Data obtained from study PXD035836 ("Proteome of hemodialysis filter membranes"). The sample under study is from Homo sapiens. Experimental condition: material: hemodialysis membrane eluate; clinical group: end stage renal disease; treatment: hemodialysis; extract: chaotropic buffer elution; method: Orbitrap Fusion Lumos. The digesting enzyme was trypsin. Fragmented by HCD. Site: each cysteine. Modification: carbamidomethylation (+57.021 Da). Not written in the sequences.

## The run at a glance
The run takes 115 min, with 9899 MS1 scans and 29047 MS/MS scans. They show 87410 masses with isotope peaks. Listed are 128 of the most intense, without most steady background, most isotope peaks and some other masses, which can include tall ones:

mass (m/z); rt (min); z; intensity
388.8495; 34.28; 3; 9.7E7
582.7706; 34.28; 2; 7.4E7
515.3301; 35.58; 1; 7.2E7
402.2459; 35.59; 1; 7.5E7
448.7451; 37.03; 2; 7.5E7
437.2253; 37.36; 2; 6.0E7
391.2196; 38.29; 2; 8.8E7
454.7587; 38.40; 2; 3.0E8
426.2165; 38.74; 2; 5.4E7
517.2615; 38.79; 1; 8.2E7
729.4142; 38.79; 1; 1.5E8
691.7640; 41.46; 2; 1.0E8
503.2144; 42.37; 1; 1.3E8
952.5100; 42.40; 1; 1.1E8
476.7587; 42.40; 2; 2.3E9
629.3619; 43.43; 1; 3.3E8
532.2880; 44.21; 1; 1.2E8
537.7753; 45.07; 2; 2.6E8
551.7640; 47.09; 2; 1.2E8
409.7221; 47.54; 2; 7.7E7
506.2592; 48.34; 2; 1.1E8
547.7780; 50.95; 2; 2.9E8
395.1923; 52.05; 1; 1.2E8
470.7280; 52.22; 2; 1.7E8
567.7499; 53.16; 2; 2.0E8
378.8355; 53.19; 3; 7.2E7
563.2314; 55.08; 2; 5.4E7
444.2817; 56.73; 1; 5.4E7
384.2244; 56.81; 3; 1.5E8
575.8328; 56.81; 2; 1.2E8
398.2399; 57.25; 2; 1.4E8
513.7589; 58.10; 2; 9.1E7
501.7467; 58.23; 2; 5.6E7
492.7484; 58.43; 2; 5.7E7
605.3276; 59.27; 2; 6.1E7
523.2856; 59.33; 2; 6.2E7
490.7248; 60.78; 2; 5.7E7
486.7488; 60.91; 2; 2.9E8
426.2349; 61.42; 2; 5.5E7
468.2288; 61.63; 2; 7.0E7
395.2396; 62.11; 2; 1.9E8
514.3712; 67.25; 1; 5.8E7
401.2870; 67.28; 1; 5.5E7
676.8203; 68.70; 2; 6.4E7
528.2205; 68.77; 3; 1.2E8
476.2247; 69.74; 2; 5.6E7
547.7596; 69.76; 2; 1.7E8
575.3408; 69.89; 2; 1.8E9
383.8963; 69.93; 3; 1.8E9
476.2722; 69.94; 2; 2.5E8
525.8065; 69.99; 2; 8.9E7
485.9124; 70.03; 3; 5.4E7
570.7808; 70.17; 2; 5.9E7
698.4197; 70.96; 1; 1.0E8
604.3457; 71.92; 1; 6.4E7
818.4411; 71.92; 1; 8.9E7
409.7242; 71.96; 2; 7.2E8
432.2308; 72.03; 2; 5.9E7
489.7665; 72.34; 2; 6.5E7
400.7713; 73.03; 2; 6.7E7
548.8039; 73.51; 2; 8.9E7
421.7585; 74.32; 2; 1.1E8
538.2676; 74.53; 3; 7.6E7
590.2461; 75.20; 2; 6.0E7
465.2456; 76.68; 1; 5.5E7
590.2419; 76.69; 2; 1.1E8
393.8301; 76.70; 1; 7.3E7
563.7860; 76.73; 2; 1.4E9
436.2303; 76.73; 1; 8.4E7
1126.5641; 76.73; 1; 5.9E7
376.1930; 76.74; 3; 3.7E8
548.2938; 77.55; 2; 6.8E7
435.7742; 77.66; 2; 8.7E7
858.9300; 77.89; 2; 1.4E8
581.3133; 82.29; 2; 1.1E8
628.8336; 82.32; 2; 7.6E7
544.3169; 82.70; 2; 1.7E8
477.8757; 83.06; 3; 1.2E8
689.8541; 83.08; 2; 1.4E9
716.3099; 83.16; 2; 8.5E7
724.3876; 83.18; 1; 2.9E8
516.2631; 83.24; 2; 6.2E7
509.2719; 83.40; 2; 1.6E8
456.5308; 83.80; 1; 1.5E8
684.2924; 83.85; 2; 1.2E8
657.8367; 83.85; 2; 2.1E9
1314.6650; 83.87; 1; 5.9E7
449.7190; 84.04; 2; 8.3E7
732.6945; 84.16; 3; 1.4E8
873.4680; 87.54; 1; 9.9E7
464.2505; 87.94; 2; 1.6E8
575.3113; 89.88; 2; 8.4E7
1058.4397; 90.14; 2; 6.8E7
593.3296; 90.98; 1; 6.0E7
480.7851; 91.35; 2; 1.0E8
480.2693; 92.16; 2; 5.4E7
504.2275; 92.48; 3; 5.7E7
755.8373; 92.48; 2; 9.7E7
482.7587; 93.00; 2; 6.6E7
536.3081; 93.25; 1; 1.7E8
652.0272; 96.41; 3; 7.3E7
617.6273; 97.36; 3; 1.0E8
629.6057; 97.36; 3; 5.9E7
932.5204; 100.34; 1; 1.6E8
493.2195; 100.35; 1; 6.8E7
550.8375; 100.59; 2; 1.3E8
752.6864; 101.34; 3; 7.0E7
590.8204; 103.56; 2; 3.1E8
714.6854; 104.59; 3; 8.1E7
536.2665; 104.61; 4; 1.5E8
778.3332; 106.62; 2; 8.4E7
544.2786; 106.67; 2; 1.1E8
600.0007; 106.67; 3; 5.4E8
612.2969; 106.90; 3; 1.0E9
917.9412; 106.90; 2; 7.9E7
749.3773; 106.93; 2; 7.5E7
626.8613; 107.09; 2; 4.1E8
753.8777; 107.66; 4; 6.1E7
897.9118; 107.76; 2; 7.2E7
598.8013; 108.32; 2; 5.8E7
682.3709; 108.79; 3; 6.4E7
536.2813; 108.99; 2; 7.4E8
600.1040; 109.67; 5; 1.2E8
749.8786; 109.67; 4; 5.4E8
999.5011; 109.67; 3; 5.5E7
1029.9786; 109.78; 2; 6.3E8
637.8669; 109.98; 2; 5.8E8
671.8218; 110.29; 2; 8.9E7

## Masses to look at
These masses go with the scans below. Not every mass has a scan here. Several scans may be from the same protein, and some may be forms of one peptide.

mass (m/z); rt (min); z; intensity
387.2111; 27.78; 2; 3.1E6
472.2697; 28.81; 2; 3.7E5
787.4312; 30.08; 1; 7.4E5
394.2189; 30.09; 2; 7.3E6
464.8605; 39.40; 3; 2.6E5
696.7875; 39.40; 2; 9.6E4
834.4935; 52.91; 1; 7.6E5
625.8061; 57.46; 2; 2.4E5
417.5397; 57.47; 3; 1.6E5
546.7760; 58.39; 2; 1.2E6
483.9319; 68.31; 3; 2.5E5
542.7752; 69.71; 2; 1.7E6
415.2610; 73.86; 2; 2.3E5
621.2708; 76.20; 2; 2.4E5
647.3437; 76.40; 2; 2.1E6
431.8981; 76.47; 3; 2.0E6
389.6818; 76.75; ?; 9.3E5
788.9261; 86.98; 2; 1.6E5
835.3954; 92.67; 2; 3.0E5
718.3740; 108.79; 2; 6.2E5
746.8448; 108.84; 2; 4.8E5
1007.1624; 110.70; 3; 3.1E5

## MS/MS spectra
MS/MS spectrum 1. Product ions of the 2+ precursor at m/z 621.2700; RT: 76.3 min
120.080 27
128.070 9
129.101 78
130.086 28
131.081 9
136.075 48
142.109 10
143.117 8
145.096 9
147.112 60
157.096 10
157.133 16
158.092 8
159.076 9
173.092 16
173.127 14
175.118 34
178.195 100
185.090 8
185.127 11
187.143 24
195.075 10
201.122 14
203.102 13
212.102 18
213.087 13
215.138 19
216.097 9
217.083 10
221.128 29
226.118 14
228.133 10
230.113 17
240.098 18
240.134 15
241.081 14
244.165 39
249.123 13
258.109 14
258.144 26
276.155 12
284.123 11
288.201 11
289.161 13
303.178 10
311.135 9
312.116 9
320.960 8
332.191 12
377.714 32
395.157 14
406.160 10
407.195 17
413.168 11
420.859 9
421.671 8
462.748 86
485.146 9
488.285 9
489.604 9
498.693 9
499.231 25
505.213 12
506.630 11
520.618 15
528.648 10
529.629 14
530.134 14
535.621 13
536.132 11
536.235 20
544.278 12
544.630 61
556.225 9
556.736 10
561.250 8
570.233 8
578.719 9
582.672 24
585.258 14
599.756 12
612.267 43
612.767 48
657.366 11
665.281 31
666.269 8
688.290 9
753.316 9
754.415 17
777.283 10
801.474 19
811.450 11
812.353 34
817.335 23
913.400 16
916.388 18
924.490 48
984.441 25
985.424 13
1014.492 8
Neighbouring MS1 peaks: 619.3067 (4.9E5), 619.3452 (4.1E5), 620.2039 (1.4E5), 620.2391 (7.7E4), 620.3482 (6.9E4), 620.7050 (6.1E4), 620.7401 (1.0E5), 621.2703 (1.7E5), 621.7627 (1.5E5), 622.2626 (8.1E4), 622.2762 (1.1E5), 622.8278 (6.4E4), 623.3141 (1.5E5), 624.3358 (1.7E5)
Peak assignments: {"immonium F": 120.080, "y1-H2O": 129.101, "y1-NH3": 130.086, "y1": 147.112, "a2": 230.113, "b2-H2O": 240.098, "b2-NH3": 241.081, "b2": 258.109, "y2-H2O": 258.144, "y2": 276.155, "b3-H2O": 311.135, "b3-NH3": 312.116, "int FEE": 406.160, "y3": 407.195, "b4-NH3": 413.168, "y4": 536.235, "precursor-H2O++": 612.267, "precursor-NH3++": 612.767, "y5": 665.281, "b6-H2O": 688.290, "y6": 812.353, "b7-H2O": 817.335, "y7": 913.400, "y8": 984.441}
Suggested sequence: QEATFEEMEK
Posterior probability: 0.99
Other possibilities: none

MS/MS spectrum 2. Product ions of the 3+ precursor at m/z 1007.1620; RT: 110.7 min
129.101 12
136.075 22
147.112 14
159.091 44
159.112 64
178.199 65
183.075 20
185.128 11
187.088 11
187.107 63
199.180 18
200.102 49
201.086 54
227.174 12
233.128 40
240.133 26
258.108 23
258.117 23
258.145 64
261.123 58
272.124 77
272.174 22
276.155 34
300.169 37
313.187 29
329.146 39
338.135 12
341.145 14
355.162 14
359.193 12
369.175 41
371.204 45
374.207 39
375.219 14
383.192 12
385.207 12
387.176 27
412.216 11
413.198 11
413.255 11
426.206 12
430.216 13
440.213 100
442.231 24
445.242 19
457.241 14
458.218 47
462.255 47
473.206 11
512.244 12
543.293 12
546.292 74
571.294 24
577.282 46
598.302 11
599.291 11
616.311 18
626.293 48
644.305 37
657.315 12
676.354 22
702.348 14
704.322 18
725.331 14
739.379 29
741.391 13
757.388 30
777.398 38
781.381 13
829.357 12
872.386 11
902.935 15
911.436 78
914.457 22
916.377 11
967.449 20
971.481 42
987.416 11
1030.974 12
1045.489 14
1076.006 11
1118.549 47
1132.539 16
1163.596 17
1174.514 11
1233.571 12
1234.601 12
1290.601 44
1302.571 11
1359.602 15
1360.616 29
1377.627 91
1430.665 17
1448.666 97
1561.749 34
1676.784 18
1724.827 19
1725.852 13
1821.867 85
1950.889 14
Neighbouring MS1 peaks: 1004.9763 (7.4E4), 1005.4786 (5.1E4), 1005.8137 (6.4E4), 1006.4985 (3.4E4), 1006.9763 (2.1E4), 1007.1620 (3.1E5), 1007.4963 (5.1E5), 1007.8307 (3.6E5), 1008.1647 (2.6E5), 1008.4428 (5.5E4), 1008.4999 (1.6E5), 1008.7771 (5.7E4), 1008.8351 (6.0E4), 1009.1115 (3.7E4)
Peak assignments: {"y1-H2O": 129.101, "immonium Y": 136.075, "y1": 147.112, "immonium W": 159.091, "a2": 159.112, "int AE-H2O": 183.075, "int IA": 185.128, "b2": 187.107, "int LI-CO": 199.180, "int AQ": 200.102, "int AE": 201.086, "int LI": 227.174, "int PY-CO": 233.128, "b3-H2O": 240.133, "int QE": 258.108, "b3": 258.145, "int PY": 261.123, "int AEA": 272.124, "int WL-CO": 272.174, "y2": 276.155, "int WL": 300.169, "int IAQ": 313.187, "int AQE": 329.146, "int QEP": 355.162, "b4-H2O": 369.175, "int PYL": 374.207, "y3": 375.219, "int WLI": 413.255, "b5-H2O": 440.213, "int IAQE": 442.231, "int PYLA": 445.242, "b5": 458.218, "y4": 462.255, "y5": 577.282, "a6": 616.311, "b6-H2O": 626.293, "b6": 644.305, "y6": 676.354, "b7-H2O": 739.379, "b7": 757.388, "y7": 777.398, "y15++": 781.381, "y17++": 911.436, "y8": 914.457, "y18-NH3++": 967.449, "y9": 971.481, "y19-H2O++": 1030.974, "y10": 1118.549, "y11": 1233.571, "y12": 1290.601, "y13-H2O": 1359.602, "y13-NH3": 1360.616, "y13": 1377.627, "y14-H2O": 1430.665, "y14": 1448.666, "y15": 1561.749, "y16": 1724.827, "y17": 1821.867, "y18": 1950.889}
Suggested sequence: SVAEAWLIAQEPYLASGDFGHTVDSVEK
Posterior probability: 0.99
Other possibilities: none

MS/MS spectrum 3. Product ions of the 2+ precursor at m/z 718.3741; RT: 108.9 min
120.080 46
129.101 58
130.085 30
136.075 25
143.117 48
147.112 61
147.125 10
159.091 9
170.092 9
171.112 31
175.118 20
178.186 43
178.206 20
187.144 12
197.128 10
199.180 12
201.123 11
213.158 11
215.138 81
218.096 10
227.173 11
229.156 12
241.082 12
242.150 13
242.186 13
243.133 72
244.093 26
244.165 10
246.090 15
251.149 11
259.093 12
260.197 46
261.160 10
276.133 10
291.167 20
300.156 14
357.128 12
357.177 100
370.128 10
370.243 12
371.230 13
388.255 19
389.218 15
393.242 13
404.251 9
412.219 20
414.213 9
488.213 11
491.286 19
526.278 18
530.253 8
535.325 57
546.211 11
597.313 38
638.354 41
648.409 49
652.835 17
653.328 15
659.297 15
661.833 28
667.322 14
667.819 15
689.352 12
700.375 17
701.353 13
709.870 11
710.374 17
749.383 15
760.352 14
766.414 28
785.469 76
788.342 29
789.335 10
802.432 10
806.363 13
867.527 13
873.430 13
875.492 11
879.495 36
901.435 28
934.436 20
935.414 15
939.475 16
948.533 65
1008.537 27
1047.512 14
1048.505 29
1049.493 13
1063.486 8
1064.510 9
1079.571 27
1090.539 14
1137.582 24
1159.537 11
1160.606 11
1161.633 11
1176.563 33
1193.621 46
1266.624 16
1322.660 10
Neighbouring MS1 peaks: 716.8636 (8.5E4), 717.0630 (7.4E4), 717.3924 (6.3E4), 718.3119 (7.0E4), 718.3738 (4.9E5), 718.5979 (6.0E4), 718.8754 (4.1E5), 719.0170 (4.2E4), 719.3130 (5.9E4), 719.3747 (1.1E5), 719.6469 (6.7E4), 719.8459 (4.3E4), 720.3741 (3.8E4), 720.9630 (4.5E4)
Peak assignments: {"immonium F": 120.080, "y1-H2O": 129.101, "y1-NH3": 130.085, "immonium Y": 136.075, "y1": 147.112, "a2": 215.138, "int NM-CO": 218.096, "int QL": 242.150, "y2-H2O": 242.186, "b2": 243.133, "int EN": 244.093, "int NM": 246.090, "int HL": 251.149, "y2": 260.197, "int LF": 261.160, "int FQ": 276.133, "b3": 357.177, "y3-H2O": 370.243, "y3-NH3": 371.230, "y3": 388.255, "int LFQ": 389.218, "y6++": 393.242, "int YHL": 414.213, "b4": 488.213, "int HLFQ": 526.278, "y4": 535.325, "int NMYH": 546.211, "y9++": 597.313, "y5": 648.409, "y10-H2O++": 652.835, "y10-NH3++": 653.328, "y10++": 661.833, "precursor-NH3++": 709.870, "precursor-NH3++ isotope": 710.374, "a6": 760.352, "y6": 785.469, "b6": 788.342, "a7": 873.430, "b7": 901.435, "y7": 948.533, "b8": 1048.505, "y8": 1079.571, "b9-NH3": 1159.537, "b9": 1176.563, "y9": 1193.621, "y10": 1322.660}
Suggested sequence: LENMYHLFQLK
Posterior probability: 0.99
Other possibilities: none
Another precursor seems to contribute: GLEEELQFSLGSK (2+, m/z 718.87): b2 171.112, y3 291.167, b3 300.156, y4 404.251, y5 491.286, y6 638.354, y7 766.414, y8 879.495, y9 1008.537, y10 1137.582, y11 1266.624

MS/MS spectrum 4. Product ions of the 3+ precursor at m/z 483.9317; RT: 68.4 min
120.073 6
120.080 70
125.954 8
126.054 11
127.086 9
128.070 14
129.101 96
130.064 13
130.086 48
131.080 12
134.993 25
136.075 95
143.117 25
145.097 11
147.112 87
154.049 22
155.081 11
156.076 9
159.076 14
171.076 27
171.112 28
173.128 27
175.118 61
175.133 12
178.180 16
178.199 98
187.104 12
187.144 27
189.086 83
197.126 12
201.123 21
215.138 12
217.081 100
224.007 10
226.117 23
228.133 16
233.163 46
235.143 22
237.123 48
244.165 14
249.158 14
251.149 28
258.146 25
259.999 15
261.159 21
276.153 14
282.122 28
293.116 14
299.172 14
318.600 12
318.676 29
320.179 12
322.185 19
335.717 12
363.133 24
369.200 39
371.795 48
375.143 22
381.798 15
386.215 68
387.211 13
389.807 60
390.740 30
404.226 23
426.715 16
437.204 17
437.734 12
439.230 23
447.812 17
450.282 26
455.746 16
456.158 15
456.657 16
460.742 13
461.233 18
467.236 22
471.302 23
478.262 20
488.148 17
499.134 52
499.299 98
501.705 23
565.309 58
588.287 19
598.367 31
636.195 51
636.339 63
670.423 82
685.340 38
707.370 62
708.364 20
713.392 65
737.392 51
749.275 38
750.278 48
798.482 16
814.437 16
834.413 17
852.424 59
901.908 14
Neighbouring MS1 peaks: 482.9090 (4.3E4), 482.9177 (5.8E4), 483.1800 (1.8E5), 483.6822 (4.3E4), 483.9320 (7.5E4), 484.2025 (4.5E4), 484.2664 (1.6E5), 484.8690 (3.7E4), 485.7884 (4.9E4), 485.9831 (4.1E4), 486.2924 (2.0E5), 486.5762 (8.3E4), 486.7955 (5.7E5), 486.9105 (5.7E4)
Peak assignments: {"immonium F": 120.080, "y1": 175.118, "y5++": 318.676, "y2": 322.185, "y6++": 369.200, "b3": 386.215, "y7++": 426.715, "y3": 450.282, "a4": 471.302, "b4": 499.299, "y4": 565.309, "b5": 598.367, "y5": 636.339, "b6": 713.392, "y6": 737.392, "b7": 814.437, "y7-H2O": 834.413, "y7": 852.424}
Suggested sequence: RTQLVDTADKFR
Posterior probability: 0.99
Other possibilities: none

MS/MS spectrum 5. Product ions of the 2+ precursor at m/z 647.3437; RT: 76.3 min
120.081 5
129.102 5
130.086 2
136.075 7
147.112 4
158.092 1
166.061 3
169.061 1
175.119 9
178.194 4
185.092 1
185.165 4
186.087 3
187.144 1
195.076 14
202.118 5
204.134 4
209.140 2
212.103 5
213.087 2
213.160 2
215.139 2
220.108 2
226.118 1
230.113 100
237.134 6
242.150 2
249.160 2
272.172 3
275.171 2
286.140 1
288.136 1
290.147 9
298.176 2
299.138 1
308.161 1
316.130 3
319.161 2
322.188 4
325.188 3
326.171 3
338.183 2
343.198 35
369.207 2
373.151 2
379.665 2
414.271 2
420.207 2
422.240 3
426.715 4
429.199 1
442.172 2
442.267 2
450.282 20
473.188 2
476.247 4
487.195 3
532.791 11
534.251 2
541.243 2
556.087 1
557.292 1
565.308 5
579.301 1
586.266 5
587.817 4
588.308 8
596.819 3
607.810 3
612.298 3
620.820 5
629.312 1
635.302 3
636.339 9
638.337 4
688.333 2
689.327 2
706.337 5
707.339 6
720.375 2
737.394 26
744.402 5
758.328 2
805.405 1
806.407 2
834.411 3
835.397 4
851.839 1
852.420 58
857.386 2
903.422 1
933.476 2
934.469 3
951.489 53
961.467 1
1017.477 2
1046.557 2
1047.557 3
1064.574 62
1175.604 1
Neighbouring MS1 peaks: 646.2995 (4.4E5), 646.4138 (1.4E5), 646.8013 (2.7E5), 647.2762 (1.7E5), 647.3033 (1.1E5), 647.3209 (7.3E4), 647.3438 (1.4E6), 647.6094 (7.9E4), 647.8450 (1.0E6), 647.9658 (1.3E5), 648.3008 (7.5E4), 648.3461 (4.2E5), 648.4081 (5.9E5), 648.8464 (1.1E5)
Relative to scan 4, this peptide measures about 156.10 Da lighter. The peaks in common include scan 4's y1, y2, y3, y4, y6, y7 and y7++. Shifted by that mass: scan 4's b3 to 230.113 (b2 here), b4 to 343.198 (b3 here), b5 to 442.267 (b4 here), b6 to 557.292 (b5 here).
Peak assignments: {"immonium F": 120.081, "y1-NH3": 158.092, "y1": 175.119, "int LV-CO": 185.165, "a2": 202.118, "b2-H2O": 212.103, "b2-NH3": 213.087, "int LV": 213.160, "b2": 230.113, "int QL": 242.150, "y2": 322.188, "b3-H2O": 325.188, "b3-NH3": 326.171, "b3": 343.198, "a4": 414.271, "y7++": 426.715, "b4": 442.267, "y3": 450.282, "y8++": 476.247, "y9++": 532.791, "b5": 557.292, "y4": 565.308, "y10-H2O++": 587.817, "y10-NH3++": 588.308, "y10++": 596.819, "precursor-H2O++": 638.337, "y6": 737.394, "y7-H2O": 834.411, "y7-NH3": 835.397, "y7": 852.420, "y8-H2O": 933.476, "y8-NH3": 934.469, "y8": 951.489, "y9-H2O": 1046.557, "y9-NH3": 1047.557, "y9": 1064.574, "y10-NH3": 1175.604}
Suggested sequence: TQLVDTADKFR
Posterior probability: 0.99
Other possibilities: none

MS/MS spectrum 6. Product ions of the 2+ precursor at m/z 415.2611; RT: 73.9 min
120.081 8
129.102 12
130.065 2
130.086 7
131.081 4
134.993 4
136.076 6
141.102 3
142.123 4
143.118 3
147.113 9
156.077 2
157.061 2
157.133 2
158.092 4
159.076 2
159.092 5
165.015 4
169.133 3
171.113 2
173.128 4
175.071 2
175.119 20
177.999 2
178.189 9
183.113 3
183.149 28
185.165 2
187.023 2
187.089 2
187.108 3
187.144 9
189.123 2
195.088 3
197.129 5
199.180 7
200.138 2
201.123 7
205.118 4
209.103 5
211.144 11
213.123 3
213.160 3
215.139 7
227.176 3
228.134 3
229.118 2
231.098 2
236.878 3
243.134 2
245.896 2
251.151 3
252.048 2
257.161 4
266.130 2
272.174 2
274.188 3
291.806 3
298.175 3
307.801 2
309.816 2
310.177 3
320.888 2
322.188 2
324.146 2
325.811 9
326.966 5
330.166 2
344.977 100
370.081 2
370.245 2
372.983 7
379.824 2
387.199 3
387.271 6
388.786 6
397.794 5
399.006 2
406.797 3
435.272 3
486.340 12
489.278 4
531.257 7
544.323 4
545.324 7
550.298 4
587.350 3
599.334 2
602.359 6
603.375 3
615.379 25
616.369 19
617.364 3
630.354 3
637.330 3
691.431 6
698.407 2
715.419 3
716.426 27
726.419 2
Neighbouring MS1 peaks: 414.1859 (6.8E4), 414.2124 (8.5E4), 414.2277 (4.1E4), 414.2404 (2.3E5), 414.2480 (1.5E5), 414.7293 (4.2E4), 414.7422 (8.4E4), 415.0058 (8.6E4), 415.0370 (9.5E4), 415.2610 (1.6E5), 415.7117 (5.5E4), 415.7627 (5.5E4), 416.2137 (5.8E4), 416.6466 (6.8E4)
Peak assignments: {"y1-NH3": 158.092, "y1": 175.119, "a2": 187.144, "b2-H2O": 197.129, "b2": 215.139, "y2-NH3": 257.161, "y2": 274.188, "int TEV": 330.166, "y3-NH3": 370.245, "y3": 387.271, "y4": 486.340, "y5": 615.379, "y6": 716.426}
Suggested sequence: ITEVLVR
Posterior probability: 0.99
Other possibilities: none

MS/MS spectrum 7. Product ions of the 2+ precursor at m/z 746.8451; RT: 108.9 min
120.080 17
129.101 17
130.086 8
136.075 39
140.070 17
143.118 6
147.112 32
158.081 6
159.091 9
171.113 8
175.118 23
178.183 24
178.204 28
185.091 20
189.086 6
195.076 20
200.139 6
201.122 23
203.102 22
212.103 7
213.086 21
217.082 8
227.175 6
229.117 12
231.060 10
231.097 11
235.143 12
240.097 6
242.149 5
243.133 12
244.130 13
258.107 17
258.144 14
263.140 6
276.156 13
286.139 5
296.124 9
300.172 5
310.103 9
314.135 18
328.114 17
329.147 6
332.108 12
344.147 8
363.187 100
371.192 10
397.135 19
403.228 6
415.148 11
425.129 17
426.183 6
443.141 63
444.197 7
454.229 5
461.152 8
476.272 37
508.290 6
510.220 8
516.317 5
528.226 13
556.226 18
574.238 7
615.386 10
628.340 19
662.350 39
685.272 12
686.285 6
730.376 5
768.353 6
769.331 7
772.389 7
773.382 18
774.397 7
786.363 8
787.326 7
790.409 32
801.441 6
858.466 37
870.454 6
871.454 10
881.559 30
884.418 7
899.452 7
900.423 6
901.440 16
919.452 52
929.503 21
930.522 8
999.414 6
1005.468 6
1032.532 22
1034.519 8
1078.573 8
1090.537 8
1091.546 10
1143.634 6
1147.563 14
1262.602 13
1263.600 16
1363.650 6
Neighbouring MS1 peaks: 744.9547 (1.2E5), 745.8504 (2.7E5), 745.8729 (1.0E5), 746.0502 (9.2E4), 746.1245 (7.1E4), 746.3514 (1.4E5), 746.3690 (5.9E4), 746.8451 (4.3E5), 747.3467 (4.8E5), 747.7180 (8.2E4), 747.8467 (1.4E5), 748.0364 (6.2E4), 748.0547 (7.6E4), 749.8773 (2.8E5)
Peak assignments: {"y1-H2O": 129.101, "y1-NH3": 130.086, "y1": 147.112, "immonium W": 159.091, "int TD-CO": 189.086, "int IS": 201.122, "a2": 203.102, "b2-H2O": 213.086, "int TD": 217.082, "int DL": 229.117, "int DD": 231.060, "b2": 231.097, "int EQ-H2O": 240.097, "int LE": 243.133, "int EQ": 258.107, "y2-H2O": 258.144, "y2": 276.156, "int WI": 300.172, "b3-H2O": 328.114, "int TDD": 332.108, "int DDL": 344.147, "y3": 363.187, "int LEQ": 371.192, "b4-H2O": 443.141, "b4": 461.152, "y4": 476.272, "b5-H2O": 556.226, "b5": 574.238, "y5": 662.350, "b6-H2O": 685.272, "y6-NH3": 773.382, "y6": 790.409, "y7-H2O": 901.440, "y7": 919.452, "b8-H2O": 999.414, "y8": 1032.532, "y9": 1147.563, "y11": 1363.650}
Suggested sequence: ETDDLEQWISEK
Posterior probability: 0.99
Other possibilities: none

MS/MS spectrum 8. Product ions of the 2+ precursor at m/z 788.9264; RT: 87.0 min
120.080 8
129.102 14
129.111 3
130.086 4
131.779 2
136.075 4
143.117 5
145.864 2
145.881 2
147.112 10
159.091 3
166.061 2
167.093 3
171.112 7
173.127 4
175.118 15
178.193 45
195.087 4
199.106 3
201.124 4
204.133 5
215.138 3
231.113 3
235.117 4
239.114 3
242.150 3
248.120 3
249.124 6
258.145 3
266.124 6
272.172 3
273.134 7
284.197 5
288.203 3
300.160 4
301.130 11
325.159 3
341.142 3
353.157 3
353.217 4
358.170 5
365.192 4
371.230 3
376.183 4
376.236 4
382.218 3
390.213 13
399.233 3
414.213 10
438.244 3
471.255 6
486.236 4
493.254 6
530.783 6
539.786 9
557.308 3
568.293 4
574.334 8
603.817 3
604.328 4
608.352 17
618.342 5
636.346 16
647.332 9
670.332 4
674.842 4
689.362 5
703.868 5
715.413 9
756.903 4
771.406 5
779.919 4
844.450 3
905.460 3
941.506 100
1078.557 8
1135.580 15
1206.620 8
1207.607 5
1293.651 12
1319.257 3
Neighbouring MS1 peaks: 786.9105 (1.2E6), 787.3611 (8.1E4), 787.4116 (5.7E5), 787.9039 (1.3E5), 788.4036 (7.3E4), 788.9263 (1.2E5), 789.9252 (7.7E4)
Peak assignments: {"a2": 143.117, "int GH-CO": 167.093, "b2": 171.112, "int LS-CO": 173.127, "y1": 175.118, "int GH": 195.087, "int LS": 201.124, "int HP": 235.117, "int QI": 242.150, "int AGH": 266.124, "b3": 284.197, "y2": 288.203, "int SAGH": 353.157, "b4-H2O": 353.217, "b4": 371.230, "y7-NH3++": 414.213, "y8++": 471.255, "y9-H2O++": 530.783, "y9++": 539.786, "y10++": 568.293, "y11++": 603.817, "a7": 608.352, "b7-H2O": 618.342, "b7": 636.346, "y12++": 647.332, "y13++": 703.868, "y6": 715.413, "precursor-H2O++": 779.919, "y7": 844.450, "y8": 941.506, "y9": 1078.557, "y10": 1135.580, "y11": 1206.620, "y12": 1293.651}
Suggested sequence: GLLSAGHPEGEQIIR
Posterior probability: 0.99
Other possibilities: none

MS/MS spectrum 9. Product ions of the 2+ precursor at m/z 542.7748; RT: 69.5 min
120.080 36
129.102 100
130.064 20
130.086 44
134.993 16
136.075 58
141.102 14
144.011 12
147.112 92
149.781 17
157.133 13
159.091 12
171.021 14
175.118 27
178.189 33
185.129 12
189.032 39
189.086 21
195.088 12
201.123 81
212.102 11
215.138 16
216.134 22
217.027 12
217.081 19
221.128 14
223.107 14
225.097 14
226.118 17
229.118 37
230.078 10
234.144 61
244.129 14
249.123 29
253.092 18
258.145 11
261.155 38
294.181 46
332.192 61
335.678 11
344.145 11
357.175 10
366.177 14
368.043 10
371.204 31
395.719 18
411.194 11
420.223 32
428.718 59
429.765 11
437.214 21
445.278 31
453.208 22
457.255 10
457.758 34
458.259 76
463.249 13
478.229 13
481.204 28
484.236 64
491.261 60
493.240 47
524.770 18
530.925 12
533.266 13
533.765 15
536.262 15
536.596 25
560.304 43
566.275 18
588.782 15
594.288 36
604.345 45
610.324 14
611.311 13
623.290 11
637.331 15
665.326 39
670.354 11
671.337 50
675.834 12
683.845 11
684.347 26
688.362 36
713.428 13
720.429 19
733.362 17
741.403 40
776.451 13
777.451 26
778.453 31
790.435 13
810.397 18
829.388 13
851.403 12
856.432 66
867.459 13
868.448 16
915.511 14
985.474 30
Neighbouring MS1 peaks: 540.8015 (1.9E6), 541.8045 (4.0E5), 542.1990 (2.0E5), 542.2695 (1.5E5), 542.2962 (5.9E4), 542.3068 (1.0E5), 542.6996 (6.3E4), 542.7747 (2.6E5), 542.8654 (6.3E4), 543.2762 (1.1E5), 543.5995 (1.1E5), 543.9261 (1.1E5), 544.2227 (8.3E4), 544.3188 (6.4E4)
Peak assignments: {"y1-H2O": 129.102, "y1-NH3": 130.086, "y1": 147.112, "immonium W": 159.091, "a2": 201.123, "y2-H2O": 216.134, "b2": 229.118, "y2": 234.144, "b3": 344.145, "int DHL": 366.177, "y6++": 371.204, "y3": 420.223, "y7++": 428.718, "int DHLA": 437.214, "a4": 453.208, "b4": 481.204, "y8-H2O++": 484.236, "y4": 491.261, "y8++": 493.240, "precursor-H2O++": 533.765, "b5": 594.288, "y5": 604.345, "a6": 637.331, "b6": 665.326, "y6": 741.403, "b7": 851.403, "y7": 856.432, "y8": 985.474}
Suggested sequence: VEDHLAWSK
Posterior probability: 0.99
Other possibilities: none

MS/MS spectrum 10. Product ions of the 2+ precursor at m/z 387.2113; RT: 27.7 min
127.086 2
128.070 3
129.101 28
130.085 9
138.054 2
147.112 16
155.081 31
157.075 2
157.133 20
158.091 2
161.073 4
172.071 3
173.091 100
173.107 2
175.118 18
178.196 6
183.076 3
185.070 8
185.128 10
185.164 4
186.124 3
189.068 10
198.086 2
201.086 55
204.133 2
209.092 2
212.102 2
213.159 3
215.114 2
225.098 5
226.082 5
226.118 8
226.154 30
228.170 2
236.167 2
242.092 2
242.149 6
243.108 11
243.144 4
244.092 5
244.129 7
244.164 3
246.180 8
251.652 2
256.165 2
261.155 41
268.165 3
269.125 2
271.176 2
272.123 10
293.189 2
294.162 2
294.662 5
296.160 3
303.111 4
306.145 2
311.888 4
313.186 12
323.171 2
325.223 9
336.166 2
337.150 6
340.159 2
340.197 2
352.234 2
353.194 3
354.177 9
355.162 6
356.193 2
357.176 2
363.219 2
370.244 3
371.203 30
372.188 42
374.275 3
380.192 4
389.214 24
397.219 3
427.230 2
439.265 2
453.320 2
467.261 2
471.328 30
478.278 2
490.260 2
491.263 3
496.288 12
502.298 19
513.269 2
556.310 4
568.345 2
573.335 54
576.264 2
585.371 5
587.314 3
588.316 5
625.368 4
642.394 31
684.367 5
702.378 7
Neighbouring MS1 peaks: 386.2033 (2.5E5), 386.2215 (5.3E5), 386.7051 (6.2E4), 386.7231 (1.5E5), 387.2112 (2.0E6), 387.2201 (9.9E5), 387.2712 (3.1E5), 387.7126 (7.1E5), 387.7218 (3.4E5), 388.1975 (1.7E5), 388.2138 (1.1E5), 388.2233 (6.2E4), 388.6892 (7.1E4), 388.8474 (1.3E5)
Peak assignments: {"y1-H2O": 129.101, "y1-NH3": 130.085, "y1": 147.112, "int AI-CO": 157.133, "a2": 173.091, "b2-H2O": 183.076, "int AI": 185.128, "b2": 201.086, "int QN-CO": 215.114, "int IQ": 242.149, "int QN": 243.108, "y2-H2O": 243.144, "a3": 244.129, "y4++": 251.652, "y2": 261.155, "b3": 272.123, "int AIQ": 313.186, "int IQN": 356.193, "y3-H2O": 371.203, "y3-NH3": 372.188, "y3": 389.214, "int AIQN": 427.230, "y4": 502.298, "b5": 513.269, "y5-NH3": 556.310, "y5": 573.335, "y6-H2O": 684.367, "y6": 702.378}
Suggested sequence: AEAIQNK
Posterior probability: 0.99
Other possibilities: none

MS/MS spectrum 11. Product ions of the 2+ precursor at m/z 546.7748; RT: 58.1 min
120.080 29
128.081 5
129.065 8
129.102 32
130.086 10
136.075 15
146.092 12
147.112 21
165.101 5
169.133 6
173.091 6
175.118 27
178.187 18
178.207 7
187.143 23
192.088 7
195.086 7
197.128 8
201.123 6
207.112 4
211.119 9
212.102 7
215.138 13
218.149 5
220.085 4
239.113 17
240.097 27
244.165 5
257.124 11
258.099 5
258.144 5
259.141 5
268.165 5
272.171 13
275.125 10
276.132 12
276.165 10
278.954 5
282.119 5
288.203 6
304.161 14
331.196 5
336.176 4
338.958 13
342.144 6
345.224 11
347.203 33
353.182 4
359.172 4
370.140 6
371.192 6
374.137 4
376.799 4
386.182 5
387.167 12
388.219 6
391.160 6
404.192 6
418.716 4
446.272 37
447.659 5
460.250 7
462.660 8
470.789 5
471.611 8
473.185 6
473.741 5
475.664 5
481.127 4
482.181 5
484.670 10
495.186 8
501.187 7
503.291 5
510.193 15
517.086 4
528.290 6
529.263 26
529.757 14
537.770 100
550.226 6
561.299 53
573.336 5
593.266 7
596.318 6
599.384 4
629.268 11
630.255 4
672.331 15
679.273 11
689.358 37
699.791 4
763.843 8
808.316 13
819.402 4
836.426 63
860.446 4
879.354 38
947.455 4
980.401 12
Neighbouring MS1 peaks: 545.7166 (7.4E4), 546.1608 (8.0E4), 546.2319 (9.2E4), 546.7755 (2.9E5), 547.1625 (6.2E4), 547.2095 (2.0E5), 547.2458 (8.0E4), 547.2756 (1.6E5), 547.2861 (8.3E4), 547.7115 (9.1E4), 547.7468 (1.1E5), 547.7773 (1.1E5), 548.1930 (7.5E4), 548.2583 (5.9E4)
Peak assignments: {"immonium F": 120.080, "int AT": 173.091, "y1": 175.118, "b2-H2O": 239.113, "b2-NH3": 240.097, "b2": 257.124, "y2-NH3": 259.141, "int QF": 276.132, "y2": 276.165, "y6-H2O++": 336.176, "y3": 347.203, "b3-H2O": 386.182, "b3-NH3": 387.167, "int FQD": 391.160, "b3": 404.192, "y7++": 418.716, "y4": 446.272, "y8-H2O++": 473.741, "precursor-H2O++": 537.770, "y5": 561.299, "b5-H2O": 629.268, "b5-NH3": 630.255, "y6-NH3": 672.331, "y6": 689.358, "y7-NH3": 819.402, "y7": 836.426, "y8-NH3": 947.455}
Suggested sequence: QQFQDVATR
Posterior probability: 0.99
Other possibilities: none

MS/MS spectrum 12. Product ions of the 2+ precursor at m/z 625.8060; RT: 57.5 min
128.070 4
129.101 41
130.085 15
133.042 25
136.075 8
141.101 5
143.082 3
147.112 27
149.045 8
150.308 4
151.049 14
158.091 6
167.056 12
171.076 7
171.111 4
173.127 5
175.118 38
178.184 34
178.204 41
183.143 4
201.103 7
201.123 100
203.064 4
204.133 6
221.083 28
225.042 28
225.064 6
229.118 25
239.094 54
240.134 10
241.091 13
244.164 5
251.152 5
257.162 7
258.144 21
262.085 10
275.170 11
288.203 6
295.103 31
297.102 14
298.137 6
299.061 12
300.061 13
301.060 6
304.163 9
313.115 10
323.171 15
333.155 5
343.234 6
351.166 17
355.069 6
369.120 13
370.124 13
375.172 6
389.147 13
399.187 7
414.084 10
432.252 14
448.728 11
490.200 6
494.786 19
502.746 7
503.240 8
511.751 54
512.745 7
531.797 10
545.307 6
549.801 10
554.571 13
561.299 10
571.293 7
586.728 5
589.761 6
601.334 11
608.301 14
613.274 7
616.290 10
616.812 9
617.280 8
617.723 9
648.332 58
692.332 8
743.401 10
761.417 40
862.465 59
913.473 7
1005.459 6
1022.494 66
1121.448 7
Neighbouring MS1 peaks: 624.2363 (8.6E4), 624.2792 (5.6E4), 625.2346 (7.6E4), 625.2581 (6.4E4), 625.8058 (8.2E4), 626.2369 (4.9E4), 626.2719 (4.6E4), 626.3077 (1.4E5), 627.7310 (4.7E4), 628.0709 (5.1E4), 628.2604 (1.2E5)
Peak assignments: {"immonium C(cam)": 133.042, "y1-NH3": 158.091, "y1": 175.118, "a2": 201.123, "b2": 229.118, "y2": 304.163, "int ICT": 375.172, "b3": 389.147, "y3": 432.252, "b4": 490.200, "y8-H2O++": 502.746, "y8-NH3++": 503.240, "y8++": 511.751, "y4": 561.299, "precursor-H2O++": 616.812, "y5": 648.332, "y6-H2O": 743.401, "y6": 761.417, "y7": 862.465, "y8-NH3": 1005.459, "y8": 1022.494}
Suggested sequence: DICTLSEKER
Posterior probability: 0.99
Other possibilities: none

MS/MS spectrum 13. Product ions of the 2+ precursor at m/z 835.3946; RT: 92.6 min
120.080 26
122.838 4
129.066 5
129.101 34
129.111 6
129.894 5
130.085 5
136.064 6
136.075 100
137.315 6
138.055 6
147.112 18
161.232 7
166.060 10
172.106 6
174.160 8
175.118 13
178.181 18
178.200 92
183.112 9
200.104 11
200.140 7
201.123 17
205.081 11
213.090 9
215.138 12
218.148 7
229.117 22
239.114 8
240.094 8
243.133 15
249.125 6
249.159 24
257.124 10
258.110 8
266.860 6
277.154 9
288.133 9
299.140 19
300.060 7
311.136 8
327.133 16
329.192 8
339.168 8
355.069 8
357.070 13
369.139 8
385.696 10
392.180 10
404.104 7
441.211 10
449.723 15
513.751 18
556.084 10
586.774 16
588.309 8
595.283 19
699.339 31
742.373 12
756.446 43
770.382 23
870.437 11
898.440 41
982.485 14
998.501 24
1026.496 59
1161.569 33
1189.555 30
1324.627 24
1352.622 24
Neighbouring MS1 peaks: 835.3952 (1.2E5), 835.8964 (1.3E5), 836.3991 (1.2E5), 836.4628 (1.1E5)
Peak assignments: {"immonium Y": 136.075, "y2": 205.081, "b7++": 385.696, "int YLD": 392.180, "b8-NH3++": 441.211, "b8++": 449.723, "b9++": 513.751, "b10-NH3++": 586.774, "b10++": 595.283, "b6": 699.339, "b7": 770.382, "a8": 870.437, "b8": 898.440, "a9": 998.501, "b9": 1026.496, "a10": 1161.569, "b10": 1189.555, "a11": 1324.627, "b11": 1352.622}
Suggested sequence: LRDANEAQQYYLDA
Posterior probability: 0.99
Other possibilities: none

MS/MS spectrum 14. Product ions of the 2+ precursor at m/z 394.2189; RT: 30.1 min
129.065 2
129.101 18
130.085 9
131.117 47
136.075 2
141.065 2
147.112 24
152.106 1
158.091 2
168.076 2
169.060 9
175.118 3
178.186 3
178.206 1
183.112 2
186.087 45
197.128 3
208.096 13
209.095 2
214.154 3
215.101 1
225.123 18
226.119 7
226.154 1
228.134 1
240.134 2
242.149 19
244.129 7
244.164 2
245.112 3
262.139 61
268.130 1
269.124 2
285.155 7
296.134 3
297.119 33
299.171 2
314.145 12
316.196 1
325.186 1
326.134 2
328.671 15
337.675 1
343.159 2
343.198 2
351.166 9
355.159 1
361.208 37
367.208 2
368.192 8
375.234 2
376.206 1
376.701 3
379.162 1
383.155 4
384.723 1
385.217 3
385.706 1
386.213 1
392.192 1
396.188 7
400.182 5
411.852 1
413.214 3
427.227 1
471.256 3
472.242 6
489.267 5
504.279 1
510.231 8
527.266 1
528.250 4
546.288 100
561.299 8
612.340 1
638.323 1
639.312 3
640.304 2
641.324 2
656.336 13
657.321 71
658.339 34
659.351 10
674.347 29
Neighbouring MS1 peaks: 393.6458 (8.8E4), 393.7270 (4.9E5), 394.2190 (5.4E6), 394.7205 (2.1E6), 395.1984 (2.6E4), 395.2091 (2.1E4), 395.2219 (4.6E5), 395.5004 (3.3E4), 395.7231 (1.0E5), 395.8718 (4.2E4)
Peak assignments: {"y1-H2O": 129.101, "y1-NH3": 130.085, "y1": 147.112, "int QG-CO": 158.091, "int QG": 186.087, "a2": 214.154, "int VD": 215.101, "b2-NH3": 225.123, "int QV": 228.134, "b2": 242.149, "y2-H2O": 244.129, "y2-NH3": 245.112, "y2": 262.139, "int GQV": 285.155, "b3": 299.171, "int QGQ": 314.145, "y6-H2O++": 328.671, "y6++": 337.675, "int QVD": 343.159, "y3-H2O": 343.198, "y3": 361.208, "precursor-H2O++": 385.217, "precursor-NH3++": 385.706, "int GQVD": 400.182, "int QGQV": 413.214, "b4": 427.227, "y4-H2O": 471.256, "y4-NH3": 472.242, "y4": 489.267, "y5": 546.288, "b6": 641.324, "y6-H2O": 656.336, "y6-NH3": 657.321, "y6": 674.347}
Suggested sequence: LQGQVDK
Posterior probability: 0.99
Other possibilities: none

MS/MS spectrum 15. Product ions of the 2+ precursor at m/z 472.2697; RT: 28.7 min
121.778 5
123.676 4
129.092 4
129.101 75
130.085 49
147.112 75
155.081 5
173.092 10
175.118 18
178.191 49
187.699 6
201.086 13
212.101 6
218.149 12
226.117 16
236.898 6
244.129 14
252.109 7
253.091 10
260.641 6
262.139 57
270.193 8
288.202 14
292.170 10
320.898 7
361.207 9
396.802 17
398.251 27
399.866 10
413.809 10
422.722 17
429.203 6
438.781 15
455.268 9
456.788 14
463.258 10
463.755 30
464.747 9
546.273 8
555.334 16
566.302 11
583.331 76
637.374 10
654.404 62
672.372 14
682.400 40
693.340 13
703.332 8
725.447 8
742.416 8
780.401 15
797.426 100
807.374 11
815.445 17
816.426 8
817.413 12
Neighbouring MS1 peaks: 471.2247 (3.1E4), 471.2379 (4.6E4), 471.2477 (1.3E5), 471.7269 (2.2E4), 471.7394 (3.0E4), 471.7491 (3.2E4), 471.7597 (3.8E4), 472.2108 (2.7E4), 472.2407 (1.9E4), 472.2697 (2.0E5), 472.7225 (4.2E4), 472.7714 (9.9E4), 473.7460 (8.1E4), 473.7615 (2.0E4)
Against scan 14, this peptide measures about 156.10 Da heavier. The peaks in common include that scan's y1, y2 and y3. Shifted by that mass: scan 14's b2 to 398.251 (b3 here), b3 to 455.268 (b4 here), b4 to 583.331 (b5 here), b6 to 797.426 (b7 here).
Peak assignments: {"y1-H2O": 129.101, "y1-NH3": 130.085, "y1": 147.112, "y2-H2O": 244.129, "y2": 262.139, "b2": 270.193, "b5++": 292.170, "y3": 361.207, "b3": 398.251, "b4": 455.268, "precursor-H2O++": 463.258, "precursor-NH3++": 463.755, "a5": 555.334, "b5-NH3": 566.302, "b5": 583.331, "a6": 654.404, "b6": 682.400, "b7-NH3": 780.401, "b7": 797.426}
Suggested sequence: RLQGQVDK
Posterior probability: 0.99
Other possibilities: none

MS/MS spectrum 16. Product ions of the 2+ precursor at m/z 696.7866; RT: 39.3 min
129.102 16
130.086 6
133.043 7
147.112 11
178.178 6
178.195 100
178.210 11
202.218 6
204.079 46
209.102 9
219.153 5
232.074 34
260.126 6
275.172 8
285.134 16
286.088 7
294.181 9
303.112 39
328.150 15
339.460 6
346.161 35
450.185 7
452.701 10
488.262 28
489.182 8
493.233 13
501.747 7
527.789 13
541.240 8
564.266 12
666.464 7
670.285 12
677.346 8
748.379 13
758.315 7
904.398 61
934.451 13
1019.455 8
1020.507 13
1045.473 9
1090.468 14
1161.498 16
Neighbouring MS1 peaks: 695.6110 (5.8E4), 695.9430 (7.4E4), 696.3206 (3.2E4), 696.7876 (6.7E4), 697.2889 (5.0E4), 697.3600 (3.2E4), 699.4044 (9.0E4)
Peak assignments: {"y1-H2O": 129.102, "y1-NH3": 130.086, "a1": 133.043, "y1": 147.112, "a2": 204.079, "b2": 232.074, "b3": 303.112, "y7++": 452.701, "y4": 541.240, "y5": 670.285, "y7": 904.398, "y9": 1090.468, "y10": 1161.498}
Suggested sequence: CAAADPHECYAK
Posterior probability: 0.99
Other possibilities: none

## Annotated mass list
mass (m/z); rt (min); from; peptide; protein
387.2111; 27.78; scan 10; AEAIQNK; SPTB
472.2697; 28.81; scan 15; RLQGQVDK; SPTB
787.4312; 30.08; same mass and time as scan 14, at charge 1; LQGQVDK; SPTB
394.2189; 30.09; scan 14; LQGQVDK; SPTB
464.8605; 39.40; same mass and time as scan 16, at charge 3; CAAADPHECYAK; ALB
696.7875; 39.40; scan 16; CAAADPHECYAK; ALB
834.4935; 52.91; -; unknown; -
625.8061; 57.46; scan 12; DICTLSEKER; ALB
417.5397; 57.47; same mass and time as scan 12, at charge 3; DICTLSEKER; ALB
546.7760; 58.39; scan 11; QQFQDVATR; SPTB
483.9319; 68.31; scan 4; RTQLVDTADKFR; SPTB
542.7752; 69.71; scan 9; VEDHLAWSK; PRDX6
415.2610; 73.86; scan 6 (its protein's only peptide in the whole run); ITEVLVR; GTPBP2 (rests on one peptide)
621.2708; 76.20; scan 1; QEATFEEMEK; AFM
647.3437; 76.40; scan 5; TQLVDTADKFR; SPTB
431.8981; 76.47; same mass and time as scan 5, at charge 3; TQLVDTADKFR; SPTB
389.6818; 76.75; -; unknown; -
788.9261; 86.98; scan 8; GLLSAGHPEGEQIIR; SPTB
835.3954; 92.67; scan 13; LRDANEAQQYYLDA; SPTB
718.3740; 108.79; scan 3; LENMYHLFQLK; SPTB
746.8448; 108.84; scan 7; ETDDLEQWISEK; SPTB
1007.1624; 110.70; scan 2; SVAEAWLIAQEPYLASGDFGHTVDSVEK; SPTB

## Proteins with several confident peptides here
- Scans 2, 3, 4, 5, 7, 8, 10, 11, 13, 14 and 15: 11 peptides of Spectrin beta chain, erythrocytic (SPTB, P11277). These scans cover residues 1580-1593, 1649-1670, 1686-1696, 1698-1709, 1853-1861, 1871-1877, 1896-1907 and 2019-2046 of its 2137 residues.
- Scans 12 and 16: 2 peptides of Albumin (ALB, P02768). These scans cover residues 385-396 and 536-545 of its 609 residues.